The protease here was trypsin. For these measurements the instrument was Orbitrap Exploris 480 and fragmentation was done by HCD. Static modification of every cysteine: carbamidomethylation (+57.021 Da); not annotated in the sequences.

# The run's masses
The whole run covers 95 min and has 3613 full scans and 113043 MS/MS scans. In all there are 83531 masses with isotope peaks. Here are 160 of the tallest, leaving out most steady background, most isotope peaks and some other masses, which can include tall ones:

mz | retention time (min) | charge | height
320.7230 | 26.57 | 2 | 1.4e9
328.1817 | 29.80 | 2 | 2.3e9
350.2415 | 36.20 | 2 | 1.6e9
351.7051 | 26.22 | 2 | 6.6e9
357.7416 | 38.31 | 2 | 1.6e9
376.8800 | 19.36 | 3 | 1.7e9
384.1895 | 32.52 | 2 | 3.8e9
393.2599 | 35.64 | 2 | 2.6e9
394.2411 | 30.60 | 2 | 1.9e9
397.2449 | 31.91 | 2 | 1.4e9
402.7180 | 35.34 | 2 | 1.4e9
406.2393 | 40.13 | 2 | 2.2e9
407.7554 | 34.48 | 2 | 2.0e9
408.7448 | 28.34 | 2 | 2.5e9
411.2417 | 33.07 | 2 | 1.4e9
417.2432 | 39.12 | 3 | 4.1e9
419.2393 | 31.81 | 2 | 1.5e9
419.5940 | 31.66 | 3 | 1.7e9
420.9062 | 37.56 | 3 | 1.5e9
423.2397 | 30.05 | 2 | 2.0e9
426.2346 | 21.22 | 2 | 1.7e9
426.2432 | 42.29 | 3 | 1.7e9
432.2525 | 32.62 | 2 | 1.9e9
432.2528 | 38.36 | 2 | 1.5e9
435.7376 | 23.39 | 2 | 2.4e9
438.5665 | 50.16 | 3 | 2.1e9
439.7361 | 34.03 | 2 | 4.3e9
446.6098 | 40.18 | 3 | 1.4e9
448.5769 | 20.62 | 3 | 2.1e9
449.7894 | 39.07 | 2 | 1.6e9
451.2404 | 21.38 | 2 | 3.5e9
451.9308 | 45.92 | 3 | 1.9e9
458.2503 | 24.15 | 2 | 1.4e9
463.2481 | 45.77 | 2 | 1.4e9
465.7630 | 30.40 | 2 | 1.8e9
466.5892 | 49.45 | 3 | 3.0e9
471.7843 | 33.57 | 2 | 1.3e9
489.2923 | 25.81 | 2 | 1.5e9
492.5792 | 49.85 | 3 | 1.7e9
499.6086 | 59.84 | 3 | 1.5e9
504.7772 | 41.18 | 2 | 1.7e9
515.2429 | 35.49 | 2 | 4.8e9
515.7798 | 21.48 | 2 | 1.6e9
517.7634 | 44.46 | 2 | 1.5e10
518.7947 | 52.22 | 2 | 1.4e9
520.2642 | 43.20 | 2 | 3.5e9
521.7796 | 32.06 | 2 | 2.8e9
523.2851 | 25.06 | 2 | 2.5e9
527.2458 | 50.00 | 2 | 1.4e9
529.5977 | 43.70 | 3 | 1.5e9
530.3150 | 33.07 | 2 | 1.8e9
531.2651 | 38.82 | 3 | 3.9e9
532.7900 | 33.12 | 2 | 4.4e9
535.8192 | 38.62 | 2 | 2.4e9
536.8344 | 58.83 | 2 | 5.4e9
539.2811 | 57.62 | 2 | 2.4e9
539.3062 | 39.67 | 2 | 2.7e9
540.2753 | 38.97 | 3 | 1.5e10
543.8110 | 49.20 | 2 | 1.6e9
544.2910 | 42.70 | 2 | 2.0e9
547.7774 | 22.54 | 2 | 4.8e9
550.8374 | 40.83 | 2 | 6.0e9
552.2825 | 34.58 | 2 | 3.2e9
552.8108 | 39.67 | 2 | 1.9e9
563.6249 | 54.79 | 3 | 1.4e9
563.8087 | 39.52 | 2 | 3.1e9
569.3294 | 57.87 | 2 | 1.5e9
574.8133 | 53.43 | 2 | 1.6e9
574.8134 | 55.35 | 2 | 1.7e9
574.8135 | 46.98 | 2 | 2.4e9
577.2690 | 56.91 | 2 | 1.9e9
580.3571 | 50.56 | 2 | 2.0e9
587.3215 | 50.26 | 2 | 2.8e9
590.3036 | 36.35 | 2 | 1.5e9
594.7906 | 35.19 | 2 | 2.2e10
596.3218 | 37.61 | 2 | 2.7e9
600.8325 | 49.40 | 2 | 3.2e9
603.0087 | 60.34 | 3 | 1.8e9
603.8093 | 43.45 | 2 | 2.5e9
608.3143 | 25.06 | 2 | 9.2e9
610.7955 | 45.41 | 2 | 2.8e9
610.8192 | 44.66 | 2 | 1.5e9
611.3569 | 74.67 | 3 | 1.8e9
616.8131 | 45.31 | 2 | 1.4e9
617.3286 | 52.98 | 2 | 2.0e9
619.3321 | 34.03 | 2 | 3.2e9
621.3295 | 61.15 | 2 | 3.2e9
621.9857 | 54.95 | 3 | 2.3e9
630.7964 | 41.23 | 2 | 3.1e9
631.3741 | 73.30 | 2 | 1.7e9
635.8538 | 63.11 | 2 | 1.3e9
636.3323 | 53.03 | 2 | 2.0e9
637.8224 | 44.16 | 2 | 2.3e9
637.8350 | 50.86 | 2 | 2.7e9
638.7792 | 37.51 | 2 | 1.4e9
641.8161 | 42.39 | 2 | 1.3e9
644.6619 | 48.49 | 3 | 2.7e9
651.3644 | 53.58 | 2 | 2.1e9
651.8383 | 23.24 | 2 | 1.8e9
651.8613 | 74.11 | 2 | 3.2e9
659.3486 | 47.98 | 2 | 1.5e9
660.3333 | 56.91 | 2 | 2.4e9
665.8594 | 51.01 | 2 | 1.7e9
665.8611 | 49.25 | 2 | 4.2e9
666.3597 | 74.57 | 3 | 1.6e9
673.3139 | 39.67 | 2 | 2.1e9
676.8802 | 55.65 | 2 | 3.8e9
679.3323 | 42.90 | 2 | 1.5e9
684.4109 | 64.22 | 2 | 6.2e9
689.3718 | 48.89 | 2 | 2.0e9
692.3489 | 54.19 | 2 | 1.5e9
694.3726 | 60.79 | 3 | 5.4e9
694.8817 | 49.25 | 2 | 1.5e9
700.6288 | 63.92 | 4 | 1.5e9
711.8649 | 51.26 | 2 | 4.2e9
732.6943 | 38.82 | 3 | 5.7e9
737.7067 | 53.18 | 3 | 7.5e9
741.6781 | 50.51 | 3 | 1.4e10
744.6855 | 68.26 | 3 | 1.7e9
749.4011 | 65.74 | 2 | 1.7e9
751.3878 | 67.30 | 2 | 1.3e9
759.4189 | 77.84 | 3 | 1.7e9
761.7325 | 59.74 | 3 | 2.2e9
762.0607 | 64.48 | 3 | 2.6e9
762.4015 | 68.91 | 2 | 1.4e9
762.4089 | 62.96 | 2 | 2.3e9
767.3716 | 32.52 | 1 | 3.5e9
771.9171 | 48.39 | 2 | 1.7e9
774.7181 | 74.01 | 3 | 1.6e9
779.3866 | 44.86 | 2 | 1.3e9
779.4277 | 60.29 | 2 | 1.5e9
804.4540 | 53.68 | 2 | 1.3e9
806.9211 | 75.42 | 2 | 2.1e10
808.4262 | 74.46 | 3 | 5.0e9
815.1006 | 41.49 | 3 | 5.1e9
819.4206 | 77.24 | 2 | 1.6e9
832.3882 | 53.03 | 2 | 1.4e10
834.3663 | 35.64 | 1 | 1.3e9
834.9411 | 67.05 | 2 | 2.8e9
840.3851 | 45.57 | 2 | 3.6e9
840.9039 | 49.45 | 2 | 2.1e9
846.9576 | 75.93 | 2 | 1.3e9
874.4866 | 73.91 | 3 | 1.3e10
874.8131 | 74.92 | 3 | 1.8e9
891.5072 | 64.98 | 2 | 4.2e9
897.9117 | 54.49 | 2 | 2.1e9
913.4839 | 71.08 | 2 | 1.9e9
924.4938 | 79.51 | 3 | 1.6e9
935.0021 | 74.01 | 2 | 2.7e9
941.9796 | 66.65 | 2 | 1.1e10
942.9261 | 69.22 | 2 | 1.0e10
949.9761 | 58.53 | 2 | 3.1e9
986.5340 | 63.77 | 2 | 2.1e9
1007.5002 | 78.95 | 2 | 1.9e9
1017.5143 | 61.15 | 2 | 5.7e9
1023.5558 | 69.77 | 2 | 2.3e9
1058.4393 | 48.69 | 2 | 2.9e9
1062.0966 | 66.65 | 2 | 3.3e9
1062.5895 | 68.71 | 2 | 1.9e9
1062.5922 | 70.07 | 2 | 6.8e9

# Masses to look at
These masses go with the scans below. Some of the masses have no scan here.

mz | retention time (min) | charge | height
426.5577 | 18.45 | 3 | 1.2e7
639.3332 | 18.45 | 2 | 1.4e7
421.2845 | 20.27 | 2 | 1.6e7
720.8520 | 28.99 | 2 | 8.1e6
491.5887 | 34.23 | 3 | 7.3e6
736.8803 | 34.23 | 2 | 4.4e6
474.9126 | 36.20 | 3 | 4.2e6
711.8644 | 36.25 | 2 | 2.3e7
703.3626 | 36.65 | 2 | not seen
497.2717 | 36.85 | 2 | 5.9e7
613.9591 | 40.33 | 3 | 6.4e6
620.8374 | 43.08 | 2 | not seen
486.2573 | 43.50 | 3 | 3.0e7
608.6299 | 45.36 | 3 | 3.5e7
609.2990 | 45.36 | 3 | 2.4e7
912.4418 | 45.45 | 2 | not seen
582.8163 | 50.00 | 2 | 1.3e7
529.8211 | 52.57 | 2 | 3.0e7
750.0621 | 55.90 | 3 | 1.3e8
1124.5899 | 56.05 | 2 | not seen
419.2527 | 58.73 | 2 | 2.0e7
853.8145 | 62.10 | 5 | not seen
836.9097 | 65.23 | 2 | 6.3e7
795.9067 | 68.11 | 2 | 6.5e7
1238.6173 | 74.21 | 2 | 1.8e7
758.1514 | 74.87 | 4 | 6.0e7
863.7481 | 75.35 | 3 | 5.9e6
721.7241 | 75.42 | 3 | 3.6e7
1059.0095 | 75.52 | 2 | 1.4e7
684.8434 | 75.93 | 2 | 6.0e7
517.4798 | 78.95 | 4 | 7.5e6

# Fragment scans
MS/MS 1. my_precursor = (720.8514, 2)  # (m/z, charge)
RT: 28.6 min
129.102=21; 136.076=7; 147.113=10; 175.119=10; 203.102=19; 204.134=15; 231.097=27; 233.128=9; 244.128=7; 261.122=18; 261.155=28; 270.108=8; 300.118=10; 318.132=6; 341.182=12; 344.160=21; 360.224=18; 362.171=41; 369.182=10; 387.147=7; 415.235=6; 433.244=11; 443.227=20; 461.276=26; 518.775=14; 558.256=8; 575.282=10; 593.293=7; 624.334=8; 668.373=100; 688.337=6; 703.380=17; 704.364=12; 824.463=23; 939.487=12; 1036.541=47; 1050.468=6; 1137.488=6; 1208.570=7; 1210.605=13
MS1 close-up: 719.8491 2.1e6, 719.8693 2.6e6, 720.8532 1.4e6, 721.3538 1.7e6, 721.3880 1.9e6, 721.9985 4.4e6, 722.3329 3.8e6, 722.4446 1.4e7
Hits:
1) TESSPDGVPPAVER [near certain, 99%]
Peak identities: 175.119: y1 +R; 668.373: y6; 824.463: y8 +GV; 939.487: y9 +D; 1036.541: y10 +P; 518.775: y10²⁺; 1210.605: y12 +SS; 231.097: b2 +TE; 318.132: b3 +S; 300.118: b3-H2O; 387.147: b4-H2O; 203.102: a2; 270.108: int PDG

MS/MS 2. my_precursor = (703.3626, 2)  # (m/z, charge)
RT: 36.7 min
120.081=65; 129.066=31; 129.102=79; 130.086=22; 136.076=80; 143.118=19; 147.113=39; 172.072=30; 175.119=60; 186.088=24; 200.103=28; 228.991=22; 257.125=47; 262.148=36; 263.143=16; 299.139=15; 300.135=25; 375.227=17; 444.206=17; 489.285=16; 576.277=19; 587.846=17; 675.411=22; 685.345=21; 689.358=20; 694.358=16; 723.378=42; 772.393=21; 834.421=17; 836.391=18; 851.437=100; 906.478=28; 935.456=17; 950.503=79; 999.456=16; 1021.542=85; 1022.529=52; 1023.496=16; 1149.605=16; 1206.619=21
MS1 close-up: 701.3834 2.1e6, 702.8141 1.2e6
Hits:
1) GAAGQAVQSFNISR [near certain, 99%]
Peak identities: 175.119: y1 +R; 262.148: y2 +S; 723.378: y6; 851.437: y7 +Q; 950.503: y8 +V; 1021.542: y9 +A; 1149.605: y10 +Q; 1206.619: y11 +G; 129.066: b2 +GA; 200.103: b3 +A; 257.125: b4 +G; 694.358: precursor-H2O²⁺; 186.088: int GQ; 120.081: Imm-F

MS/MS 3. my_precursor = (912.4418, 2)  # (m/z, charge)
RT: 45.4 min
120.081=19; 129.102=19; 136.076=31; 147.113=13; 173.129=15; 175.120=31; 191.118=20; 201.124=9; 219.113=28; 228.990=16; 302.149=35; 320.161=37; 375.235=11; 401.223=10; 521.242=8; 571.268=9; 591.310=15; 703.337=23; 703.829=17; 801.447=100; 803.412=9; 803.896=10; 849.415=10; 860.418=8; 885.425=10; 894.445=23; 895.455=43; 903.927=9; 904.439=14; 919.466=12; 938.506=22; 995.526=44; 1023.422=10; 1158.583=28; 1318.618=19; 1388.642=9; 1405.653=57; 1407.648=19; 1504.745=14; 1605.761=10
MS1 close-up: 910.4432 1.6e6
Hits:
1) AFTVSCYGHPLSELSR [near certain, 99%]
Peak identities: 175.120: y1 +R; 375.235: y3 +LS; 591.310: y5 +SE; 801.447: y7 +PL; 938.506: y8 +H; 995.526: y9 +G; 1158.583: y10 +Y; 1318.618: y11 +C; 1405.653: y12 +S; 703.337: y12²⁺; 1605.761: y14 +TV; 219.113: b2 +AF; 320.161: b3 +T; 1023.422: b9; 1388.642: y12-NH3; 302.149: b3-H2O; 401.223: b4-H2O; 191.118: a2; 903.927: precursor-NH3²⁺; 173.129: int TV-CO; 201.124: int TV; 120.081: Imm-F; 136.076: Imm-Y

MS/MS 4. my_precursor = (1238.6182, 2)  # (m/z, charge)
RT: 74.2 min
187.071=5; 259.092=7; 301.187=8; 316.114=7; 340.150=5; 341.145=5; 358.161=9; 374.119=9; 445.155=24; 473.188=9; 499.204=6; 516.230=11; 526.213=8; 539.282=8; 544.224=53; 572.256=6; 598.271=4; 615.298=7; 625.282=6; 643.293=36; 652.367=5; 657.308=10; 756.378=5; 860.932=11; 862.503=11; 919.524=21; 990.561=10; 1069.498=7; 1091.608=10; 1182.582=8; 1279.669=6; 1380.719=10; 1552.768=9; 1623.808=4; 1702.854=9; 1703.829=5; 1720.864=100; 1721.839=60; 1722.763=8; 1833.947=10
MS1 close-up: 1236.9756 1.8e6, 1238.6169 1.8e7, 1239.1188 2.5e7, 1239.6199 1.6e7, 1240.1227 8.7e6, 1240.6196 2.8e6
Hits:
1) ADEEVVIPAGDTGMTAGPILSTFGK [near certain, 99%]
Peak identities: 539.282: y5; 652.367: y6 +L; 862.503: y8 +PI; 919.524: y9 +G; 990.561: y10 +A; 1091.608: y11 +T; 1279.669: y13 +GM; 1380.719: y14 +T; 1552.768: y16 +GD; 1623.808: y17 +A; 1720.864: y18 +P; 860.932: y18²⁺; 1833.947: y19 +I; 187.071: b2 +AD; 316.114: b3 +E; 445.155: b4 +E; 544.224: b5 +V; 643.293: b6 +V; 756.378: b7 +I; 1702.854: y18-H2O; 1703.829: y18-NH3; 526.213: b5-H2O; 625.282: b6-H2O; 516.230: a5; 615.298: a6; 259.092: int EE; 340.150: int EEV-H2O; 341.145: int PAGD; 358.161: int EEV; 374.119: int DEE; 473.188: int DEEV

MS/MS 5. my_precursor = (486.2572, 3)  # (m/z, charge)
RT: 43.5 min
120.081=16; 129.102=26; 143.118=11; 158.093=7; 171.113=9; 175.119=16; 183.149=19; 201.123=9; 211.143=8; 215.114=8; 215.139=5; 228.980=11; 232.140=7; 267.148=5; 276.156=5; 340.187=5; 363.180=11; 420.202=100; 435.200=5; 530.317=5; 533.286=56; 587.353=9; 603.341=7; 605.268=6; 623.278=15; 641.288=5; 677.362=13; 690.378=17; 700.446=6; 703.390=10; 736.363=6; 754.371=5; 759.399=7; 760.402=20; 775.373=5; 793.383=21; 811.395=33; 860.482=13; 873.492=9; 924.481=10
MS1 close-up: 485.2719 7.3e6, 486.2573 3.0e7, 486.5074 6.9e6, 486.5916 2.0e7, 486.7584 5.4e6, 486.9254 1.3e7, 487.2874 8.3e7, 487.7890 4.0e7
Hits:
1) EVSHSTLGILGMGR [near certain, 99%]
Peak identities: 175.119: y1 +R; 232.140: y2 +G; 363.180: y3 +M; 420.202: y4 +G; 533.286: y5 +L; 267.148: y5²⁺; 703.390: y7 +GI; 641.288: b6; 754.371: b7 +L; 811.395: b8 +G; 924.481: b9 +I; 158.093: y1-NH3; 215.114: y2-NH3; 435.200: b4-H2O; 623.278: b6-H2O; 736.363: b7-H2O; 793.383: b8-H2O; 201.123: a2; 143.118: int LG-CO; 171.113: int LG; 215.139: int TL

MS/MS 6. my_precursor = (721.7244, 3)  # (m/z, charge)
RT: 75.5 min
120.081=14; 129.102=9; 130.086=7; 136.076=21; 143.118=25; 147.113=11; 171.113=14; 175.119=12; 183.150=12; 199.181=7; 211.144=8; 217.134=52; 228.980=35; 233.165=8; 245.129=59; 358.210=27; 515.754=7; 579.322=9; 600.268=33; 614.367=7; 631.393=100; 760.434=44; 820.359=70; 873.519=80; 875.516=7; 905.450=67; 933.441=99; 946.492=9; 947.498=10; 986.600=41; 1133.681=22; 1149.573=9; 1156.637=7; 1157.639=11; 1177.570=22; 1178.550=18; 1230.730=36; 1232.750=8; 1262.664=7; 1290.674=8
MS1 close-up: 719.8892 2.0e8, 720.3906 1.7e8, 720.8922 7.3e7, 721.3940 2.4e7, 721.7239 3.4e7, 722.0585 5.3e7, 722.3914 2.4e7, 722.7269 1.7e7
Hits:
1) REAQDYGLPFIIEPLFVR [near certain, 99%]
Peak identities: 175.119: y1 +R; 631.393: y5; 760.434: y6 +E; 873.519: y7 +I; 986.600: y8 +I; 1133.681: y9 +F; 1230.730: y10 +P; 600.268: b5; 820.359: b7 +YG; 933.441: b8 +L; 515.754: b9²⁺ +P; 1177.570: b10 +F; 614.367: y5-NH3; 905.450: a8; 1149.573: a10; 143.118: int GL-CO; 171.113: int GL; 183.150: int LP-CO; 211.144: int LP; 217.134: int PF-CO; 245.129: int PF; 358.210: int LPF; 120.081: Imm-F; 136.076: Imm-Y

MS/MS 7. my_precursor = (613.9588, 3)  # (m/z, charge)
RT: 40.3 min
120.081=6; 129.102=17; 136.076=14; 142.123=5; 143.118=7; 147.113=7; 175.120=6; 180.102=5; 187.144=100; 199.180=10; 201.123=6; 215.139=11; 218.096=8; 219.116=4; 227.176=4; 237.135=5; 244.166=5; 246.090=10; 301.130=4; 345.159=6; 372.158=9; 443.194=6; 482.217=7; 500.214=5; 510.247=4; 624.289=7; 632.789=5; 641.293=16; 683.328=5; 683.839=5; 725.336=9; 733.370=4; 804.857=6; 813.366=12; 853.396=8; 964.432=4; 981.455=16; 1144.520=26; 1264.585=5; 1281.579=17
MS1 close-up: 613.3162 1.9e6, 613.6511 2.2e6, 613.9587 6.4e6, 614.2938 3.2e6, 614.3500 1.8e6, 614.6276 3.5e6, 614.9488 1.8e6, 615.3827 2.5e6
Hits:
1) TINMVHYQQTNFMGR [near certain, 99%]
Peak identities: 175.120: y1 +R; 510.247: y4 +FMG; 624.289: y5 +N; 725.336: y6 +T; 853.396: y7 +Q; 981.455: y8 +Q; 1144.520: y9 +Y; 1281.579: y10 +H; 641.293: y10²⁺; 813.366: y13²⁺ +NMV; 215.139: b2 +TI; 804.857: b13²⁺; 964.432: y8-NH3; 482.217: y8-H2O²⁺; 632.789: y10-NH3²⁺; 443.194: b4-NH3; 187.144: a2; 218.096: int NM-CO; 237.135: int VH; 246.090: int NM; 301.130: int HY; 345.159: int NMV; 120.081: Imm-F; 136.076: Imm-Y

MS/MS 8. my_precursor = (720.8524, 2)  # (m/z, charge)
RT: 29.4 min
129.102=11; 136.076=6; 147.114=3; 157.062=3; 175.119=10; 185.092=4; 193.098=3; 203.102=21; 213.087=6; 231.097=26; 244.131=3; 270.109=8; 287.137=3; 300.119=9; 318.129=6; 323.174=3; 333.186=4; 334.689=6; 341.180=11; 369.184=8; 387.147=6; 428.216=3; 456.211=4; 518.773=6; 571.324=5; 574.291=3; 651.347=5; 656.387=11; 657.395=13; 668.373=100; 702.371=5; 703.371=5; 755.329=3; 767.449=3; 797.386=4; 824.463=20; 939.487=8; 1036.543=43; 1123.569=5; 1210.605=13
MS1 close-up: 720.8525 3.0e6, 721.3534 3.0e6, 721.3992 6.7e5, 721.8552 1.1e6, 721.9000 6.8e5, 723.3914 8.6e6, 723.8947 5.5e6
The same precursor as scan 1. Shared peaks include scan 1's b3, y1, y6, y8, y9, y10, y10²⁺ and y12.
Hits:
1) TESSPDGVPPAVER [near certain, 99%]
Peak identities: 175.119: y1 +R; 571.324: y5; 668.373: y6 +P; 767.449: y7 +V; 824.463: y8 +G; 939.487: y9 +D; 1036.543: y10 +P; 518.773: y10²⁺; 1123.569: y11 +S; 1210.605: y12 +S; 231.097: b2 +TE; 318.129: b3 +S; 287.137: y2-NH3; 651.347: y6-NH3; 213.087: b2-H2O; 300.119: b3-H2O; 387.147: b4-H2O; 203.102: a2; 185.092: int SP; 270.109: int PDG

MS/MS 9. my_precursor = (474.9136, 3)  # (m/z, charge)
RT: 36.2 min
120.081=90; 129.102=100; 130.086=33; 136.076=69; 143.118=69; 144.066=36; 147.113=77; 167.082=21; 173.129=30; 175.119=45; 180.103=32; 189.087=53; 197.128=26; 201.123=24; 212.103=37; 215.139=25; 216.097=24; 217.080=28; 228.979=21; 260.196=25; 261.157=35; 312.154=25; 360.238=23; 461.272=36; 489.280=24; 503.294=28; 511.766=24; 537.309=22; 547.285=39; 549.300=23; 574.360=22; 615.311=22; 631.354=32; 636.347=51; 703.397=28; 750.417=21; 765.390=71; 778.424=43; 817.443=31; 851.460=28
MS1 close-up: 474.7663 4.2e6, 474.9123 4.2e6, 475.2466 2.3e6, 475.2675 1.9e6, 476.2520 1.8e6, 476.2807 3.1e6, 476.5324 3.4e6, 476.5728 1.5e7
Hits:
1) DTIAGSIEFEGRK [near certain, 99%]
Peak identities: 147.113: y1 +K; 360.238: y3 +GR; 489.280: y4 +E; 636.347: y5 +F; 765.390: y6 +E; 511.766: y9²⁺ +GSI; 547.285: y10²⁺ +A; 217.080: b2 +DT; 129.102: y1-H2O; 130.086: y1-NH3; 312.154: b3-H2O; 189.087: a2; 216.097: int AGS; 120.081: Imm-F

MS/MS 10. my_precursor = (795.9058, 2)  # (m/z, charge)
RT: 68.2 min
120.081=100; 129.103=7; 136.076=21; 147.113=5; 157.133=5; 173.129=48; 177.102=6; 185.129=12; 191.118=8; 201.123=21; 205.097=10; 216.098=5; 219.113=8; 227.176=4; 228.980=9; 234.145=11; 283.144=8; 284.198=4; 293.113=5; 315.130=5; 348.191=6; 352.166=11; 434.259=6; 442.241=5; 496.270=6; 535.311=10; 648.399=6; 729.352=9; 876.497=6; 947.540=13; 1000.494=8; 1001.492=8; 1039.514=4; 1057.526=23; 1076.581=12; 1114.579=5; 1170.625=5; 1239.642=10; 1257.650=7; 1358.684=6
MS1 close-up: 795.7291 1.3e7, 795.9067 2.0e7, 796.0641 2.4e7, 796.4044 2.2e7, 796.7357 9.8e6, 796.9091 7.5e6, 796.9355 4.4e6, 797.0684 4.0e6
Hits:
1) FGFYEADLITTVSK [near certain, 99%]
Peak identities: 147.113: y1 +K; 234.145: y2 +S; 434.259: y4 +TV; 535.311: y5 +T; 648.399: y6 +I; 876.497: y8 +DL; 947.540: y9 +A; 1076.581: y10 +E; 1239.642: y11 +Y; 205.097: b2 +FG; 352.166: b3 +F; 129.103: y1-H2O; 177.102: a2; 227.176: int LI; 293.113: int YE; 120.081: Imm-F; 136.076: Imm-Y
Looks chimeric with: TVFAFAQDFTSIGGTLGETHASK (3+), giving 201.123: b2; 348.191: b3; 442.241: y4; 729.352: y7; 1057.526: y11; 1257.650: y13; 1358.684: y14

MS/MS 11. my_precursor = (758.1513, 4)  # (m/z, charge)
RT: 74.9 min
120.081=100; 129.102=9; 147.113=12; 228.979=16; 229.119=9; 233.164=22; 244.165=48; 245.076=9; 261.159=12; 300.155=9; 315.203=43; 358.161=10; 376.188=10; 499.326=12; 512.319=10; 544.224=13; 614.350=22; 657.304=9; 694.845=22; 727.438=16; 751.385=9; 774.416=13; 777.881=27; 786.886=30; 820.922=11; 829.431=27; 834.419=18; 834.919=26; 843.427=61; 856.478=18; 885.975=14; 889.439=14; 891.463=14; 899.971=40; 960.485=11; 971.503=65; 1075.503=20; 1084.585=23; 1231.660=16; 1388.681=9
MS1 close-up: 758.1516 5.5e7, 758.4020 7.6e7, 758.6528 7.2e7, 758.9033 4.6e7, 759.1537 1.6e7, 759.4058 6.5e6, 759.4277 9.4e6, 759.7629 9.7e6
Hits:
1) LREIFDDADKNAPSIIFIDEIDAIAPK [near certain, 99%]
Peak identities: 147.113: y1 +K; 244.165: y2 +P; 315.203: y3 +A; 499.326: y5 +AI; 614.350: y6 +D; 727.438: y7 +I; 856.478: y8 +E; 971.503: y9 +D; 1084.585: y10 +I; 1231.660: y11 +F; 512.319: b4; 774.416: b6 +FD; 889.439: b7 +D; 960.485: b8 +A; 1075.503: b9 +D; 1388.681: b12 +KNA; 694.845: b12²⁺; 786.886: b14²⁺ +PS; 843.427: b15²⁺ +I; 899.971: b16²⁺ +I; 129.102: y1-H2O; 777.881: b14-H2O²⁺; 834.419: b15-H2O²⁺; 834.919: b15-NH3²⁺; 891.463: b16-NH3²⁺; 229.119: int ID; 233.164: int IF-CO; 245.076: int DE; 261.159: int IF; 300.155: int IDA; 358.161: int IDE; 376.188: int IFD; 120.081: Imm-F

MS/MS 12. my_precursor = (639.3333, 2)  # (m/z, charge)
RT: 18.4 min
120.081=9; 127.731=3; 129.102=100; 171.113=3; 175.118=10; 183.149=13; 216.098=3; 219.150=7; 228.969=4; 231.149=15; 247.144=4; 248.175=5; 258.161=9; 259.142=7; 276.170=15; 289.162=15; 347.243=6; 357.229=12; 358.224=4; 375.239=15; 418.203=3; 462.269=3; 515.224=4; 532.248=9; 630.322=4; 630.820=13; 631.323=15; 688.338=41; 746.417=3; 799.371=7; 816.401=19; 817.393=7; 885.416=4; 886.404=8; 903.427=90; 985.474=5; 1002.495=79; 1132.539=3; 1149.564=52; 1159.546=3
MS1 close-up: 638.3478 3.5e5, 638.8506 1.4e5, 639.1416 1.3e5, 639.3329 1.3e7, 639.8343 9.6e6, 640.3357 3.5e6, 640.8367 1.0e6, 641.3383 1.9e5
Hits:
1) KFVSQGVNENR [near certain, 99%]
Peak identities: 175.118: y1 +R; 289.162: y2 +N; 418.203: y3 +E; 532.248: y4 +N; 631.323: y5 +V; 688.338: y6 +G; 816.401: y7 +Q; 903.427: y8 +S; 1002.495: y9 +V; 1149.564: y10 +F; 276.170: b2 +KF; 375.239: b3 +V; 462.269: b4 +S; 746.417: b7 +QGV; 515.224: y4-NH3; 799.371: y7-NH3; 885.416: y8-H2O; 886.404: y8-NH3; 985.474: y9-NH3; 1132.539: y10-NH3; 258.161: b2-H2O; 259.142: b2-NH3; 357.229: b3-H2O; 248.175: a2; 347.243: a3; 630.322: precursor-H2O²⁺; 630.820: precursor-NH3²⁺; 216.098: int SQ; 219.150: int FV-CO; 247.144: int FV; 120.081: Imm-F

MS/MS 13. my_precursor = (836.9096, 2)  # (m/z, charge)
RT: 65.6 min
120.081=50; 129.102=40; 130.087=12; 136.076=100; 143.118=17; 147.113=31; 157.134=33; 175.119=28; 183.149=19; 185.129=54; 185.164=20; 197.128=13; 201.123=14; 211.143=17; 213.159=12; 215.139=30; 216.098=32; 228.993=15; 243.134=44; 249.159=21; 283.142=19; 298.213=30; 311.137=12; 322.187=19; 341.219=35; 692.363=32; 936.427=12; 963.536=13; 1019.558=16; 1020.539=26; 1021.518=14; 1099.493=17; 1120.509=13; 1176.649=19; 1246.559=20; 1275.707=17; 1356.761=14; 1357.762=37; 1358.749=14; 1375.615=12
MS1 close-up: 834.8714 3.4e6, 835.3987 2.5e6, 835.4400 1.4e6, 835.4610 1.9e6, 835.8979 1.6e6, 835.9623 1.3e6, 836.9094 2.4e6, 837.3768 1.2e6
Hits:
1) AIIEFYEDPYDAVK [near certain, 99%]
Peak identities: 147.113: y1 +K; 692.363: y6; 936.427: y8 +ED; 1099.493: y9 +Y; 1246.559: y10 +F; 1375.615: y11 +E; 185.129: b2 +AI; 298.213: b3 +I; 129.102: y1-H2O; 130.087: y1-NH3; 157.134: a2; 215.139: int IE-CO; 243.134: int IE; 283.142: int FY-CO; 311.137: int FY; 120.081: Imm-F; 136.076: Imm-Y

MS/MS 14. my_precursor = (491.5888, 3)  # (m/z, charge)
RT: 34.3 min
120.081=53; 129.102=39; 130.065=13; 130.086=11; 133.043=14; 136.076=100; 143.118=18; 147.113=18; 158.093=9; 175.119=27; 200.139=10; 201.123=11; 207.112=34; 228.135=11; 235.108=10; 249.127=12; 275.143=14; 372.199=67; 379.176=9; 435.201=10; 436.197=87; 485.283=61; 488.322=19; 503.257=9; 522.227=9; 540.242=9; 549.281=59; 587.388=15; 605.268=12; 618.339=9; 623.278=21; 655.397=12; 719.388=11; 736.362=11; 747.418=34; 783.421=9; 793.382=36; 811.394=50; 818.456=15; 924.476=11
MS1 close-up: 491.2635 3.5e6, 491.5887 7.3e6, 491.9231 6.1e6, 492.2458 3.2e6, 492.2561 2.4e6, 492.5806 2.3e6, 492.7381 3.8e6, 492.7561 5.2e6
Relative to scan 5, the neutral mass is about 15.99 Da heavier. Recurring here: scan 5's b8, b9 and y1. Moved by the same mass, divided by the ion's charge: scan 5's y3 to 379.176, y4 to 436.197, y5 to 549.281, y5²⁺ to 275.143, y7 to 719.388.
Hits:
1) EVSHSTLGILGM(ox)GR [near certain, 99%]
Peak identities: 175.119: y1 +R; 379.176: y3 +M(ox)G; 436.197: y4 +G; 549.281: y5 +L; 275.143: y5²⁺; 719.388: y7 +GI; 540.242: b5; 811.394: b8 +TLG; 924.476: b9 +I; 158.093: y1-NH3; 372.199: y4-CH4SO; 485.283: y5-CH4SO; 435.201: b4-H2O; 522.227: b5-H2O; 623.278: b6-H2O; 736.362: b7-H2O; 793.382: b8-H2O; 201.123: a2

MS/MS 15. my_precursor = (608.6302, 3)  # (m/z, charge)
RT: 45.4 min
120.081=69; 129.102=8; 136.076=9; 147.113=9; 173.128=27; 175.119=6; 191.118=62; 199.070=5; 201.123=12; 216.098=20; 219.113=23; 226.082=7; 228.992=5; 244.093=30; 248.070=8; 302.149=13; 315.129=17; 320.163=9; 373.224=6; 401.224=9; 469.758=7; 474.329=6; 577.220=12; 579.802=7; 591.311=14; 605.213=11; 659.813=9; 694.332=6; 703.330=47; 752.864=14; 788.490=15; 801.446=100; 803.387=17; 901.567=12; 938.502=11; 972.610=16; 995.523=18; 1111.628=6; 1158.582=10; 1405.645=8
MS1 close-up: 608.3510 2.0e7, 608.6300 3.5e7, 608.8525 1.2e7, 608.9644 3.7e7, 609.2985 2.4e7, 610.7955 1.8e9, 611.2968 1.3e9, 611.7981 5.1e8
The same neutral mass as scan 3, at another charge and at about the same time. Recurring here: that scan's y1, y5, y7, y8, y9, y10, y12 and y12²⁺.
Hits:
1) AFTVSCYGHPLSELSR [near certain, 99%]
Peak identities: 175.119: y1 +R; 591.311: y5; 801.446: y7 +PL; 401.224: y7²⁺; 938.502: y8 +H; 469.758: y8²⁺; 995.523: y9 +G; 1158.582: y10 +Y; 579.802: y10²⁺; 659.813: y11²⁺ +C; 1405.645: y12 +S; 703.330: y12²⁺; 752.864: y13²⁺ +V; 803.387: y14²⁺ +T; 219.113: b2 +AF; 320.163: b3 +T; 694.332: y12-H2O²⁺; 302.149: b3-H2O; 191.118: a2; 173.128: int TV-CO; 201.123: int TV; 248.070: int SC; 120.081: Imm-F; 136.076: Imm-Y

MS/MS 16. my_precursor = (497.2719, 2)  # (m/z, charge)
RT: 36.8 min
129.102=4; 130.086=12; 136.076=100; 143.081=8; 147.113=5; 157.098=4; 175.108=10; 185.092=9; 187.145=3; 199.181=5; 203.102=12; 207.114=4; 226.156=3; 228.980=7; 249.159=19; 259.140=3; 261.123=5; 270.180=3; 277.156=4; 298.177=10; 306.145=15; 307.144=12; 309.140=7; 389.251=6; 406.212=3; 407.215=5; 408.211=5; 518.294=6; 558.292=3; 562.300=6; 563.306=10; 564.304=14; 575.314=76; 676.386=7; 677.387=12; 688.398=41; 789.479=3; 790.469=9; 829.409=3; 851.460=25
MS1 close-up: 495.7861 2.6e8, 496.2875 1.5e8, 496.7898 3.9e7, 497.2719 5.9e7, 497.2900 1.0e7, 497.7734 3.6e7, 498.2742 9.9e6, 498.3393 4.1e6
Hits:
1) AAYLGELTR [near certain, 99%]
Peak identities: 389.251: y3 +LTR; 518.294: y4 +E; 575.314: y5 +G; 688.398: y6 +L; 851.460: y7 +Y; 143.081: b2 +AA; 306.145: b3 +Y; 259.140: y2-NH3; 558.292: y5-NH3; 249.159: int YL-CO; 277.156: int YL; 136.076: Imm-Y

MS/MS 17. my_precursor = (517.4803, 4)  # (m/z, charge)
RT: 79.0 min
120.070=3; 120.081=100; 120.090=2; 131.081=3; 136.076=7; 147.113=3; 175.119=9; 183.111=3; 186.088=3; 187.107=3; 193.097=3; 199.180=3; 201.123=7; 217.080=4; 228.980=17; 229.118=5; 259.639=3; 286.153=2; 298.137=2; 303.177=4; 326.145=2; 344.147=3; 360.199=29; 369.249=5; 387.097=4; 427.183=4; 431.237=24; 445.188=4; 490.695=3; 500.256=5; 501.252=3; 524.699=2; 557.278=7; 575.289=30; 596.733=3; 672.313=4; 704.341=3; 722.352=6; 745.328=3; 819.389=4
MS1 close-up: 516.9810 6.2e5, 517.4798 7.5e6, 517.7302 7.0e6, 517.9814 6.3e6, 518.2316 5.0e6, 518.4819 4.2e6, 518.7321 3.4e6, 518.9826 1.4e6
Hits: unidentified

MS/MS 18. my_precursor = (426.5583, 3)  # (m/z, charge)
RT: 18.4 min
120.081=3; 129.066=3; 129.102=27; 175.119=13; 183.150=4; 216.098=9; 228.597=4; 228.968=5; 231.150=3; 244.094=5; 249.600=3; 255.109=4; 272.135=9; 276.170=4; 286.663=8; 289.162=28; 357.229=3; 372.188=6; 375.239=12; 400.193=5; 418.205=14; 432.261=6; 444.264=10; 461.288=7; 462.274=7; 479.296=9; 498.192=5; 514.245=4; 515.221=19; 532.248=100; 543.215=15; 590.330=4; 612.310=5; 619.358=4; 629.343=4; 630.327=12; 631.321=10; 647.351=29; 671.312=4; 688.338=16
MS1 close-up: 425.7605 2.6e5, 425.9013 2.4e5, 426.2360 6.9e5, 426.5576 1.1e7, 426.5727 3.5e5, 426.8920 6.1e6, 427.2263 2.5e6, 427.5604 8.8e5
Same neutral mass as scan 12, at another charge and at about the same time. Recurring here: that scan's b3, b4, y1, y2, y3, y4, y5 and y6.
Hits:
1) KFVSQGVNENR [near certain, 99%]
Peak identities: 175.119: y1 +R; 289.162: y2 +N; 418.205: y3 +E; 532.248: y4 +N; 631.321: y5 +V; 688.338: y6 +G; 276.170: b2 +KF; 375.239: b3 +V; 462.274: b4 +S; 590.330: b5 +Q; 647.351: b6 +G; 272.135: y2-NH3; 400.193: y3-H2O; 515.221: y4-NH3; 671.312: y6-NH3; 357.229: b3-H2O; 444.264: b4-H2O; 286.663: b5-H2O²⁺; 629.343: b6-H2O; 630.327: b6-NH3; 619.358: a6; 216.098: int SQ; 244.094: int NE; 372.188: int VSQG; 120.081: Imm-F

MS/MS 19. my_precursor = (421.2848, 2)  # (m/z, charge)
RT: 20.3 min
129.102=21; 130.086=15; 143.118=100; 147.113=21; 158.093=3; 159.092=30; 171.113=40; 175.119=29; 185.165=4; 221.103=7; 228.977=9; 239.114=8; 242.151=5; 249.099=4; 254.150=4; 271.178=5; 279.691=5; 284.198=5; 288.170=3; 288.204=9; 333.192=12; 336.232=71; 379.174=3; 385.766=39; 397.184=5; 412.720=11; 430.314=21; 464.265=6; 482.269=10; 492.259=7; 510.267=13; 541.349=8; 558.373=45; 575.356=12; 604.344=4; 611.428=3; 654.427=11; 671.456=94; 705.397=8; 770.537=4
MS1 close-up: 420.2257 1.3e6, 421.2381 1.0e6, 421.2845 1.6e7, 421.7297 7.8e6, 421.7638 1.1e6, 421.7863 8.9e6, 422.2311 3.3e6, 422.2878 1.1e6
Hits:
1) AVLQK(me)IR [very likely, 90%]
Peak identities: 175.119: y1 +R; 288.204: y2 +I; 430.314: y3 +K(me); 558.373: y4 +Q; 279.691: y4²⁺; 671.456: y5 +L; 336.232: y5²⁺; 385.766: y6²⁺ +V; 171.113: b2 +AV; 284.198: b3 +L; 158.093: y1-NH3; 271.178: y2-NH3; 541.349: y4-NH3; 654.427: y5-NH3; 143.118: a2; 242.151: int LQ

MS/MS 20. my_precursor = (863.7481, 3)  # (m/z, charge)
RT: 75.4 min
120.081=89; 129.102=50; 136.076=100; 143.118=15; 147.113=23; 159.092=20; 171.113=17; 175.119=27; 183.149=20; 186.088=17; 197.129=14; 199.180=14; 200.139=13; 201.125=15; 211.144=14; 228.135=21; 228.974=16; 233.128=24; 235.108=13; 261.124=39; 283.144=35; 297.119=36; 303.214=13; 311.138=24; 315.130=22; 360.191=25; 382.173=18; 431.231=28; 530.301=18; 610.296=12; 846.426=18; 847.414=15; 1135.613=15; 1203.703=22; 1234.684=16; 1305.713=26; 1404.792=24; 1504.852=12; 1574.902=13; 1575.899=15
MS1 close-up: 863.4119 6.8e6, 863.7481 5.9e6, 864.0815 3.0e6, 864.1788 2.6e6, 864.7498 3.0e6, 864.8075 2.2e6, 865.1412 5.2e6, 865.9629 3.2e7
Hits: no confident match

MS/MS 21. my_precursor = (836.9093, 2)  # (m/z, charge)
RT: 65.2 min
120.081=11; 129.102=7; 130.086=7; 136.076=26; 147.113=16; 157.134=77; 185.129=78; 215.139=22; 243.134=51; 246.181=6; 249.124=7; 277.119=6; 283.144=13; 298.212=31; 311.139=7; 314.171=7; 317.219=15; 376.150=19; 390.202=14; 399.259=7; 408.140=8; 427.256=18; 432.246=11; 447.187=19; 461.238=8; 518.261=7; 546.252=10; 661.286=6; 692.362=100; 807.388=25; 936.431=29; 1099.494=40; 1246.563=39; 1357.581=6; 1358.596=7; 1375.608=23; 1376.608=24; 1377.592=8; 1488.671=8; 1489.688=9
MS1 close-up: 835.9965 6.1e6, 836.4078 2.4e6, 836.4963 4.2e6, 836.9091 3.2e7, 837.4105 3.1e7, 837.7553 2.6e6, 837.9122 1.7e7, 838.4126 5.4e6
Same precursor as scan 13 and at about the same time. The peaks in common include scan 13's b2, b3, y1, y6, y8, y9, y10 and y11.
Hits:
1) AIIEFYEDPYDAVK [near certain, 99%]
Peak identities: 147.113: y1 +K; 246.181: y2 +V; 317.219: y3 +A; 432.246: y4 +D; 692.362: y6 +PY; 807.388: y7 +D; 936.431: y8 +E; 1099.494: y9 +Y; 1246.563: y10 +F; 1375.608: y11 +E; 185.129: b2 +AI; 298.212: b3 +I; 427.256: b4 +E; 129.102: y1-H2O; 130.086: y1-NH3; 157.134: a2; 399.259: a4; 215.139: int IE-CO; 243.134: int IE; 249.124: int EF-CO; 277.119: int EF; 283.144: int FY-CO; 311.139: int FY; 376.150: int DPY; 390.202: int IEF; 408.140: int YED; 447.187: int PYDA; 546.252: int PYDAV; 120.081: Imm-F; 136.076: Imm-Y; 1376.608: y11 M+1

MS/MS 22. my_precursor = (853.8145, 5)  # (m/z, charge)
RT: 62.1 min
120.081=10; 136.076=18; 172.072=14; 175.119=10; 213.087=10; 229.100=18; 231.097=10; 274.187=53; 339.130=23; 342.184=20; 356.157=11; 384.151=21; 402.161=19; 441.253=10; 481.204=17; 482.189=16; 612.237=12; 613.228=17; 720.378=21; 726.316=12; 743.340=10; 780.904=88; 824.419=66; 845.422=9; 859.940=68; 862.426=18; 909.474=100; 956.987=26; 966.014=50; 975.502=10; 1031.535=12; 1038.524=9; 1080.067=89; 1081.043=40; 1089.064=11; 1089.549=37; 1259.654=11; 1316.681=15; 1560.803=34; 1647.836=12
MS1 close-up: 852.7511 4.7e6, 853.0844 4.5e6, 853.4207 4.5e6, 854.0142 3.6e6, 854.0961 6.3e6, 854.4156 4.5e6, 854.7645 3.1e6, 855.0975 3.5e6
Hits:
1) YREEPGLEATAYFGLNN(deam)YTYPYGSHVVMVEIVDGRPR via the M+1 peak [long shot, 20%]
2) YREEPGLEATAYFGLN(deam)NYTYPYGSHVVMVEIVDGRPR via the M+1 peak [long shot, 20%]
Peak identities for the leading candidate: 175.119: y1 +R; 845.422: b7; 120.081: Imm-F; 136.076: Imm-Y

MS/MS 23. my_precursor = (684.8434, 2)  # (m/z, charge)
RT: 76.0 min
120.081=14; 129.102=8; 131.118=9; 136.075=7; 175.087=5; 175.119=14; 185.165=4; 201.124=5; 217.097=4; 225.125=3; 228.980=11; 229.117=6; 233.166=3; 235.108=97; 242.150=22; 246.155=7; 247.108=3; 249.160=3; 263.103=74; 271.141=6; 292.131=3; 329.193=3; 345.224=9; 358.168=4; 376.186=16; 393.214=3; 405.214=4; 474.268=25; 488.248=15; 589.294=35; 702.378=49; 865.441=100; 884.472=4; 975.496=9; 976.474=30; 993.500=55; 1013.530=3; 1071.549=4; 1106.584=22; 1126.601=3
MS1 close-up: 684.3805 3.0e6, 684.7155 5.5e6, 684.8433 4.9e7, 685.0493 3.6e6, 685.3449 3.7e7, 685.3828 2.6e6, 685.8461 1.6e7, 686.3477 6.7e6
Hits:
1) DFLQYLDEVAR [near certain, 99%]
Peak identities: 175.119: y1 +R; 246.155: y2 +A; 345.224: y3 +V; 474.268: y4 +E; 589.294: y5 +D; 702.378: y6 +L; 865.441: y7 +Y; 993.500: y8 +Q; 1106.584: y9 +L; 263.103: b2 +DF; 376.186: b3 +L; 975.496: y8-H2O; 976.474: y8-NH3; 488.248: y8-H2O²⁺; 235.108: a2; 201.124: int LD-CO; 229.117: int LD; 242.150: int LQ; 292.131: int QY; 405.214: int LQY; 120.081: Imm-F; 136.075: Imm-Y

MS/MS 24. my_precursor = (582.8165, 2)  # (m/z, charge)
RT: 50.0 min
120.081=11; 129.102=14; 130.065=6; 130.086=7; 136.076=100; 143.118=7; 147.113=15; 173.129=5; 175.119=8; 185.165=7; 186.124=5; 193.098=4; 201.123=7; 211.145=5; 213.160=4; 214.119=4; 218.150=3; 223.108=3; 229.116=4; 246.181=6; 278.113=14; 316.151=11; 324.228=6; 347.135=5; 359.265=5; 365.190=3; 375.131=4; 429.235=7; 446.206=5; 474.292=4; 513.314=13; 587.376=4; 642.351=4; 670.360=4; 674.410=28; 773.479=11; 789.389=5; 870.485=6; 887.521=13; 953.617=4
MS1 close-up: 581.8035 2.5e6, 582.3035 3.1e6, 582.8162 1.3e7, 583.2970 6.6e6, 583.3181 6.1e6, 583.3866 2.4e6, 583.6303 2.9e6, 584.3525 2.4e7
Hits:
1) GGYNVSLDLVK [near certain, 99%]
Peak identities: 147.113: y1 +K; 246.181: y2 +V; 359.265: y3 +L; 474.292: y4 +D; 587.376: y5 +L; 674.410: y6 +S; 773.479: y7 +V; 887.521: y8 +N; 278.113: b3 +GGY; 129.102: y1-H2O; 130.086: y1-NH3; 870.485: y8-NH3; 375.131: b4-NH3; 173.129: int SL-CO; 185.165: int LV-CO; 186.124: int NV-CO; 201.123: int SL; 213.160: int LV; 214.119: int NV; 229.116: int LD; 316.151: int SLD; 429.235: int SLDL; 136.076: Imm-Y

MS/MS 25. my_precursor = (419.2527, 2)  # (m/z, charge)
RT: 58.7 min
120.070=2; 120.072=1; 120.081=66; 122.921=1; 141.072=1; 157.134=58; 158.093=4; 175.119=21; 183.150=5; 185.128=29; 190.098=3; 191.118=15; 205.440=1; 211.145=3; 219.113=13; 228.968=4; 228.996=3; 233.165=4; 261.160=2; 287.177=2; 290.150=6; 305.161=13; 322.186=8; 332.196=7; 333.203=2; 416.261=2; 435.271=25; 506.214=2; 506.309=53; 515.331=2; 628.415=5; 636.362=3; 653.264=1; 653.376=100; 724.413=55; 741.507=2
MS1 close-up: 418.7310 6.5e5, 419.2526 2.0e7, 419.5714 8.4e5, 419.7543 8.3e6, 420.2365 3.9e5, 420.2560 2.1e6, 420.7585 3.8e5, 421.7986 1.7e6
Hits:
1) LAFALFR [very likely, 95%]
Peak identities: 175.119: y1 +R; 322.186: y2 +F; 435.271: y3 +L; 506.309: y4 +A; 653.376: y5 +F; 724.413: y6 +A; 185.128: b2 +LA; 332.196: b3 +F; 158.093: y1-NH3; 305.161: y2-NH3; 157.134: a2; 191.118: int AF-CO; 219.113: int AF; 233.165: int LF-CO; 261.160: int LF; 290.150: int AFA; 120.081: Imm-F

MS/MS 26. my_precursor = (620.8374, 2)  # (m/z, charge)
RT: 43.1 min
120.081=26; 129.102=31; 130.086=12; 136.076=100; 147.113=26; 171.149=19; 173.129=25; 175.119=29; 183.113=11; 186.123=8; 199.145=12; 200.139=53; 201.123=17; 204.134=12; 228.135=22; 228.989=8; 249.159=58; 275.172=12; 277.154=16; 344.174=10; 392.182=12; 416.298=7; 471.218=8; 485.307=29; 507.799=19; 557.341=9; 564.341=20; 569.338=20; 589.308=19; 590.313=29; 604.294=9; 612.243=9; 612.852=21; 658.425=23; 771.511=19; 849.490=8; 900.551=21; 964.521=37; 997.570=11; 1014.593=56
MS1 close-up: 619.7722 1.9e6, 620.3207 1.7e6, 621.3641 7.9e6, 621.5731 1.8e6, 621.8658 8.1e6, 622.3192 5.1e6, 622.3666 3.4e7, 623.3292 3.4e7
Hits:
1) YIDLNHPLAGK [near certain, 99%]
Peak identities: 147.113: y1 +K; 204.134: y2 +G; 275.172: y3 +A; 485.307: y5 +PL; 849.490: y8 +LNH; 964.521: y9 +D; 277.154: b2 +YI; 392.182: b3 +D; 129.102: y1-H2O; 130.086: y1-NH3; 186.123: y2-H2O; 249.159: a2; 136.076: Imm-Y

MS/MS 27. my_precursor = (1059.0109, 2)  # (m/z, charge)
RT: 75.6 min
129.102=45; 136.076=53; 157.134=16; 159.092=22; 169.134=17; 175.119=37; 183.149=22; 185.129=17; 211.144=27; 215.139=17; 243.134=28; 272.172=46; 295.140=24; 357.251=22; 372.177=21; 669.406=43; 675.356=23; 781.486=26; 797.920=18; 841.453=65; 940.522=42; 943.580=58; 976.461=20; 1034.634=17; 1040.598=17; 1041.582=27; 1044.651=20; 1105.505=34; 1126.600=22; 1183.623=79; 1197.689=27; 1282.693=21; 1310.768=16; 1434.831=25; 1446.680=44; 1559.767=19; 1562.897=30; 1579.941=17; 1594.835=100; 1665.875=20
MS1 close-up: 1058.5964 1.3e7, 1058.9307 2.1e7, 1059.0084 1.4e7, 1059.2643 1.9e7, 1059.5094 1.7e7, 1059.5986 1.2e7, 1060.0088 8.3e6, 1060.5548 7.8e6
Hits:
1) LEEWINNIEWDWNISR [near certain, 99%]
Peak identities: 175.119: y1 +R; 675.356: y5; 976.461: y7 +WD; 1105.505: y8 +E; 1446.680: y11 +NNI; 1559.767: y12 +I; 243.134: b2 +LE; 372.177: b3 +E; 215.139: a2; 159.092: Imm-W

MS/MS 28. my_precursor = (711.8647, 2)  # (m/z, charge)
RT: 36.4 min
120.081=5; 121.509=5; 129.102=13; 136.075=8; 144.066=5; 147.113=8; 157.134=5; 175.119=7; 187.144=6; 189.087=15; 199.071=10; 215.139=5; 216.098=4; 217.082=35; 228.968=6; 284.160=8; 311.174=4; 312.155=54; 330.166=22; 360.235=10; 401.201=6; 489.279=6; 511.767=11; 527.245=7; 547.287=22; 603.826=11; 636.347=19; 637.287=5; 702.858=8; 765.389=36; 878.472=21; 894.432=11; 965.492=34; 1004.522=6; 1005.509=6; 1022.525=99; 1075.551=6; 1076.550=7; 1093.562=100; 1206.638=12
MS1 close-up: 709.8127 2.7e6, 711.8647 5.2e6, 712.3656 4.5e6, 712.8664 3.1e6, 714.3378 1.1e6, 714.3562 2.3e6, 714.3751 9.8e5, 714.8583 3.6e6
Same neutral mass as scan 9, in a different charge state and at about the same time. Shared peaks include scan 9's b2, y1, y3, y4, y5, y6, y9²⁺ and y10²⁺.
Hits:
1) DTIAGSIEFEGRK [near certain, 99%]
Peak identities: 147.113: y1 +K; 360.235: y3 +GR; 489.279: y4 +E; 636.347: y5 +F; 765.389: y6 +E; 878.472: y7 +I; 1022.525: y9 +GS; 511.767: y9²⁺; 1093.562: y10 +A; 547.287: y10²⁺; 1206.638: y11 +I; 603.826: y11²⁺; 217.082: b2 +DT; 330.166: b3 +I; 401.201: b4 +A; 129.102: y1-H2O; 1004.522: y9-H2O; 1005.509: y9-NH3; 1075.551: y10-H2O; 199.071: b2-H2O; 312.155: b3-H2O; 527.245: b6-H2O; 189.087: a2; 702.858: precursor-H2O²⁺; 187.144: int TI-CO; 215.139: int TI; 216.098: int AGS; 120.081: Imm-F; 1076.550: y10-H2O M+1

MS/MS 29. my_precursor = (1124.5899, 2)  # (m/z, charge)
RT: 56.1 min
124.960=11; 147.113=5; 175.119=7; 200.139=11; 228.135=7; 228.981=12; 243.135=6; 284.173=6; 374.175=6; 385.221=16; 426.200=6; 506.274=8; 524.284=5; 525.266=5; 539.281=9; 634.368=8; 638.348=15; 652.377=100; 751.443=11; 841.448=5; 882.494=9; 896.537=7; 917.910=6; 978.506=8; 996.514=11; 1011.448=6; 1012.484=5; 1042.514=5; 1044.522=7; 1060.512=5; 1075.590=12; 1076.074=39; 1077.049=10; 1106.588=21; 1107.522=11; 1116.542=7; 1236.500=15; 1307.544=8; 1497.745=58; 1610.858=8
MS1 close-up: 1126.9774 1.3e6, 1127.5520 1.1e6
Hits:
1) VPEAQLIPANVGGYVEHEGIR [very likely, 90%]
Peak identities: 175.119: y1 +R; 1116.542: y10; 1497.745: y14; 525.266: b5; 638.348: b6 +L; 426.200: int PEAQ; 539.281: int PEAQL

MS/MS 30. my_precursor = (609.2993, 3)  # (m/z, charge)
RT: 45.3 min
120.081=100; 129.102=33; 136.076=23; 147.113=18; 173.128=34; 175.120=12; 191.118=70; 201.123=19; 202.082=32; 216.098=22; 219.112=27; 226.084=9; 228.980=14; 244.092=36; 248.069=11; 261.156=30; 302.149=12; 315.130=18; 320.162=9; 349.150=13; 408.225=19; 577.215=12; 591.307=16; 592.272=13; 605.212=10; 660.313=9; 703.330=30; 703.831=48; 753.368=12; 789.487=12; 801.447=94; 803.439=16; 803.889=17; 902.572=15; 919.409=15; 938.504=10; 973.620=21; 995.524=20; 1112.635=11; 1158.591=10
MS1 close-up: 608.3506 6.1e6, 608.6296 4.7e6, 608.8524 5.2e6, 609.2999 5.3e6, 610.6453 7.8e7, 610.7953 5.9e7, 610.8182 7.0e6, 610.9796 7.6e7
Hits:
1) AFTVSCYGHPLSELSR via the M+2 peak [near certain, 99%]
Peak identities: 175.120: y1 +R; 591.307: y5; 801.447: y7 +PL; 938.504: y8 +H; 995.524: y9 +G; 1158.591: y10 +Y; 703.330: y12²⁺ +SC; 219.112: b2 +AF; 320.162: b3 +T; 302.149: b3-H2O; 191.118: a2; 173.128: int TV-CO; 201.123: int TV; 248.069: int SC; 120.081: Imm-F; 136.076: Imm-Y; 703.831: y12²⁺ M+1

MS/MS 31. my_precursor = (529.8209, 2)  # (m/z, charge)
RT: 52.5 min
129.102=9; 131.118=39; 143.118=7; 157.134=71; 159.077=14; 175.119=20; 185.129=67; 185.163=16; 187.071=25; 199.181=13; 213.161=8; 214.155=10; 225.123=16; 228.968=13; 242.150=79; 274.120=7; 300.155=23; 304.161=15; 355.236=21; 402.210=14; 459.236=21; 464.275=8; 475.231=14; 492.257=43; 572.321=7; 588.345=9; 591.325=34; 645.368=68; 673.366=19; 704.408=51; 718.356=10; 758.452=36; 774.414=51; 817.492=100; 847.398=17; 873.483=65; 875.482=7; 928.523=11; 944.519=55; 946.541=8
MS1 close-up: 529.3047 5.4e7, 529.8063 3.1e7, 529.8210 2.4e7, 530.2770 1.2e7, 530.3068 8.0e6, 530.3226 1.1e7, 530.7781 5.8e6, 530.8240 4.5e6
Hits:
1) LQLIVPGYR [near certain, 99%]
Peak identities: 175.119: y1 +R; 492.257: y4 +PGY; 591.325: y5 +V; 704.408: y6 +I; 817.492: y7 +L; 242.150: b2 +LQ; 355.236: b3 +L; 475.231: y4-NH3; 928.523: y8-NH3; 225.123: b2-NH3; 214.155: a2

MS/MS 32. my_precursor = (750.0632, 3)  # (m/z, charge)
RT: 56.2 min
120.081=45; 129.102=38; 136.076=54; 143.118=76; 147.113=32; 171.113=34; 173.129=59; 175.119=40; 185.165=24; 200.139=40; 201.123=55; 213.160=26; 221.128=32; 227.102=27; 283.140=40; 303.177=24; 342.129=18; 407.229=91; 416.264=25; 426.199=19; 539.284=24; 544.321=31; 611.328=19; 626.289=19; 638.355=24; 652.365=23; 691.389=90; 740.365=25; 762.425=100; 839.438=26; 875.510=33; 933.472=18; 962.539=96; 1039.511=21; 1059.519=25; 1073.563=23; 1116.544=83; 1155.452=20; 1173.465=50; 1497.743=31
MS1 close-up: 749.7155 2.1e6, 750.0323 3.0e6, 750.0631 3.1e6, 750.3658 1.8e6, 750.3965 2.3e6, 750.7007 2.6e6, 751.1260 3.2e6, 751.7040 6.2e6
Same neutral mass as scan 29, at another charge and at about the same time. Recurring here: scan 29's b6, y1, y10 and y14.
Hits:
1) VPEAQLIPANVGGYVEHEGIR [very likely, 90%]
Peak identities: 175.119: y1 +R; 611.328: y5; 740.365: y6 +E; 839.438: y7 +V; 1059.519: y9 +GY; 1116.544: y10 +G; 1497.743: y14; 638.355: b6; 283.140: int PAN; 426.199: int PEAQ; 539.284: int PEAQL; 652.365: int PEAQLI; 136.076: Imm-Y

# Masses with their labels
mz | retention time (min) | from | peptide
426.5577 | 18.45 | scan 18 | KFVSQGVNENR
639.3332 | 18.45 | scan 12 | KFVSQGVNENR
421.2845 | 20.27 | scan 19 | AVLQK(me)IR
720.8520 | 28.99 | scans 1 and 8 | TESSPDGVPPAVER
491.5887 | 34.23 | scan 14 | EVSHSTLGILGM(ox)GR
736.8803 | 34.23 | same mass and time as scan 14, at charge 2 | EVSHSTLGILGM(ox)GR
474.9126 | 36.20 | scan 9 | DTIAGSIEFEGRK
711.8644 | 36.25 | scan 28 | DTIAGSIEFEGRK
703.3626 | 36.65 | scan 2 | GAAGQAVQSFNISR
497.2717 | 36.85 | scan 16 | AAYLGELTR
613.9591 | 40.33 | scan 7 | TINMVHYQQTNFMGR
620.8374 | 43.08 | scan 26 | YIDLNHPLAGK
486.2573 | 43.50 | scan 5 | EVSHSTLGILGMGR
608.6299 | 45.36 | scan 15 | AFTVSCYGHPLSELSR
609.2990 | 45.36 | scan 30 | AFTVSCYGHPLSELSR via the M+2 peak
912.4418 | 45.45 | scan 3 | AFTVSCYGHPLSELSR
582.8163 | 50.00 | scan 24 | GGYNVSLDLVK
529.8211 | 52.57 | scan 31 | LQLIVPGYR
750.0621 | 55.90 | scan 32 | VPEAQLIPANVGGYVEHEGIR
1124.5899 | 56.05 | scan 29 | VPEAQLIPANVGGYVEHEGIR
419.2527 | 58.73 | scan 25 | LAFALFR
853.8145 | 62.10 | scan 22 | YREEPGLEATAYFGLNN(deam)YTYPYGSHVVMVEIVDGRPR via the M+1 peak (only a guess)
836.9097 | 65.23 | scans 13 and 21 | AIIEFYEDPYDAVK
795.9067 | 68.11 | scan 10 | FGFYEADLITTVSK
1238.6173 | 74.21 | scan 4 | ADEEVVIPAGDTGMTAGPILSTFGK
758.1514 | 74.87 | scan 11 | LREIFDDADKNAPSIIFIDEIDAIAPK
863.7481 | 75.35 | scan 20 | unknown
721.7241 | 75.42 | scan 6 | REAQDYGLPFIIEPLFVR
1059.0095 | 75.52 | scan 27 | LEEWINNIEWDWNISR
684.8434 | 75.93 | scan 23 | DFLQYLDEVAR
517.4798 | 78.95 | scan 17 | unknown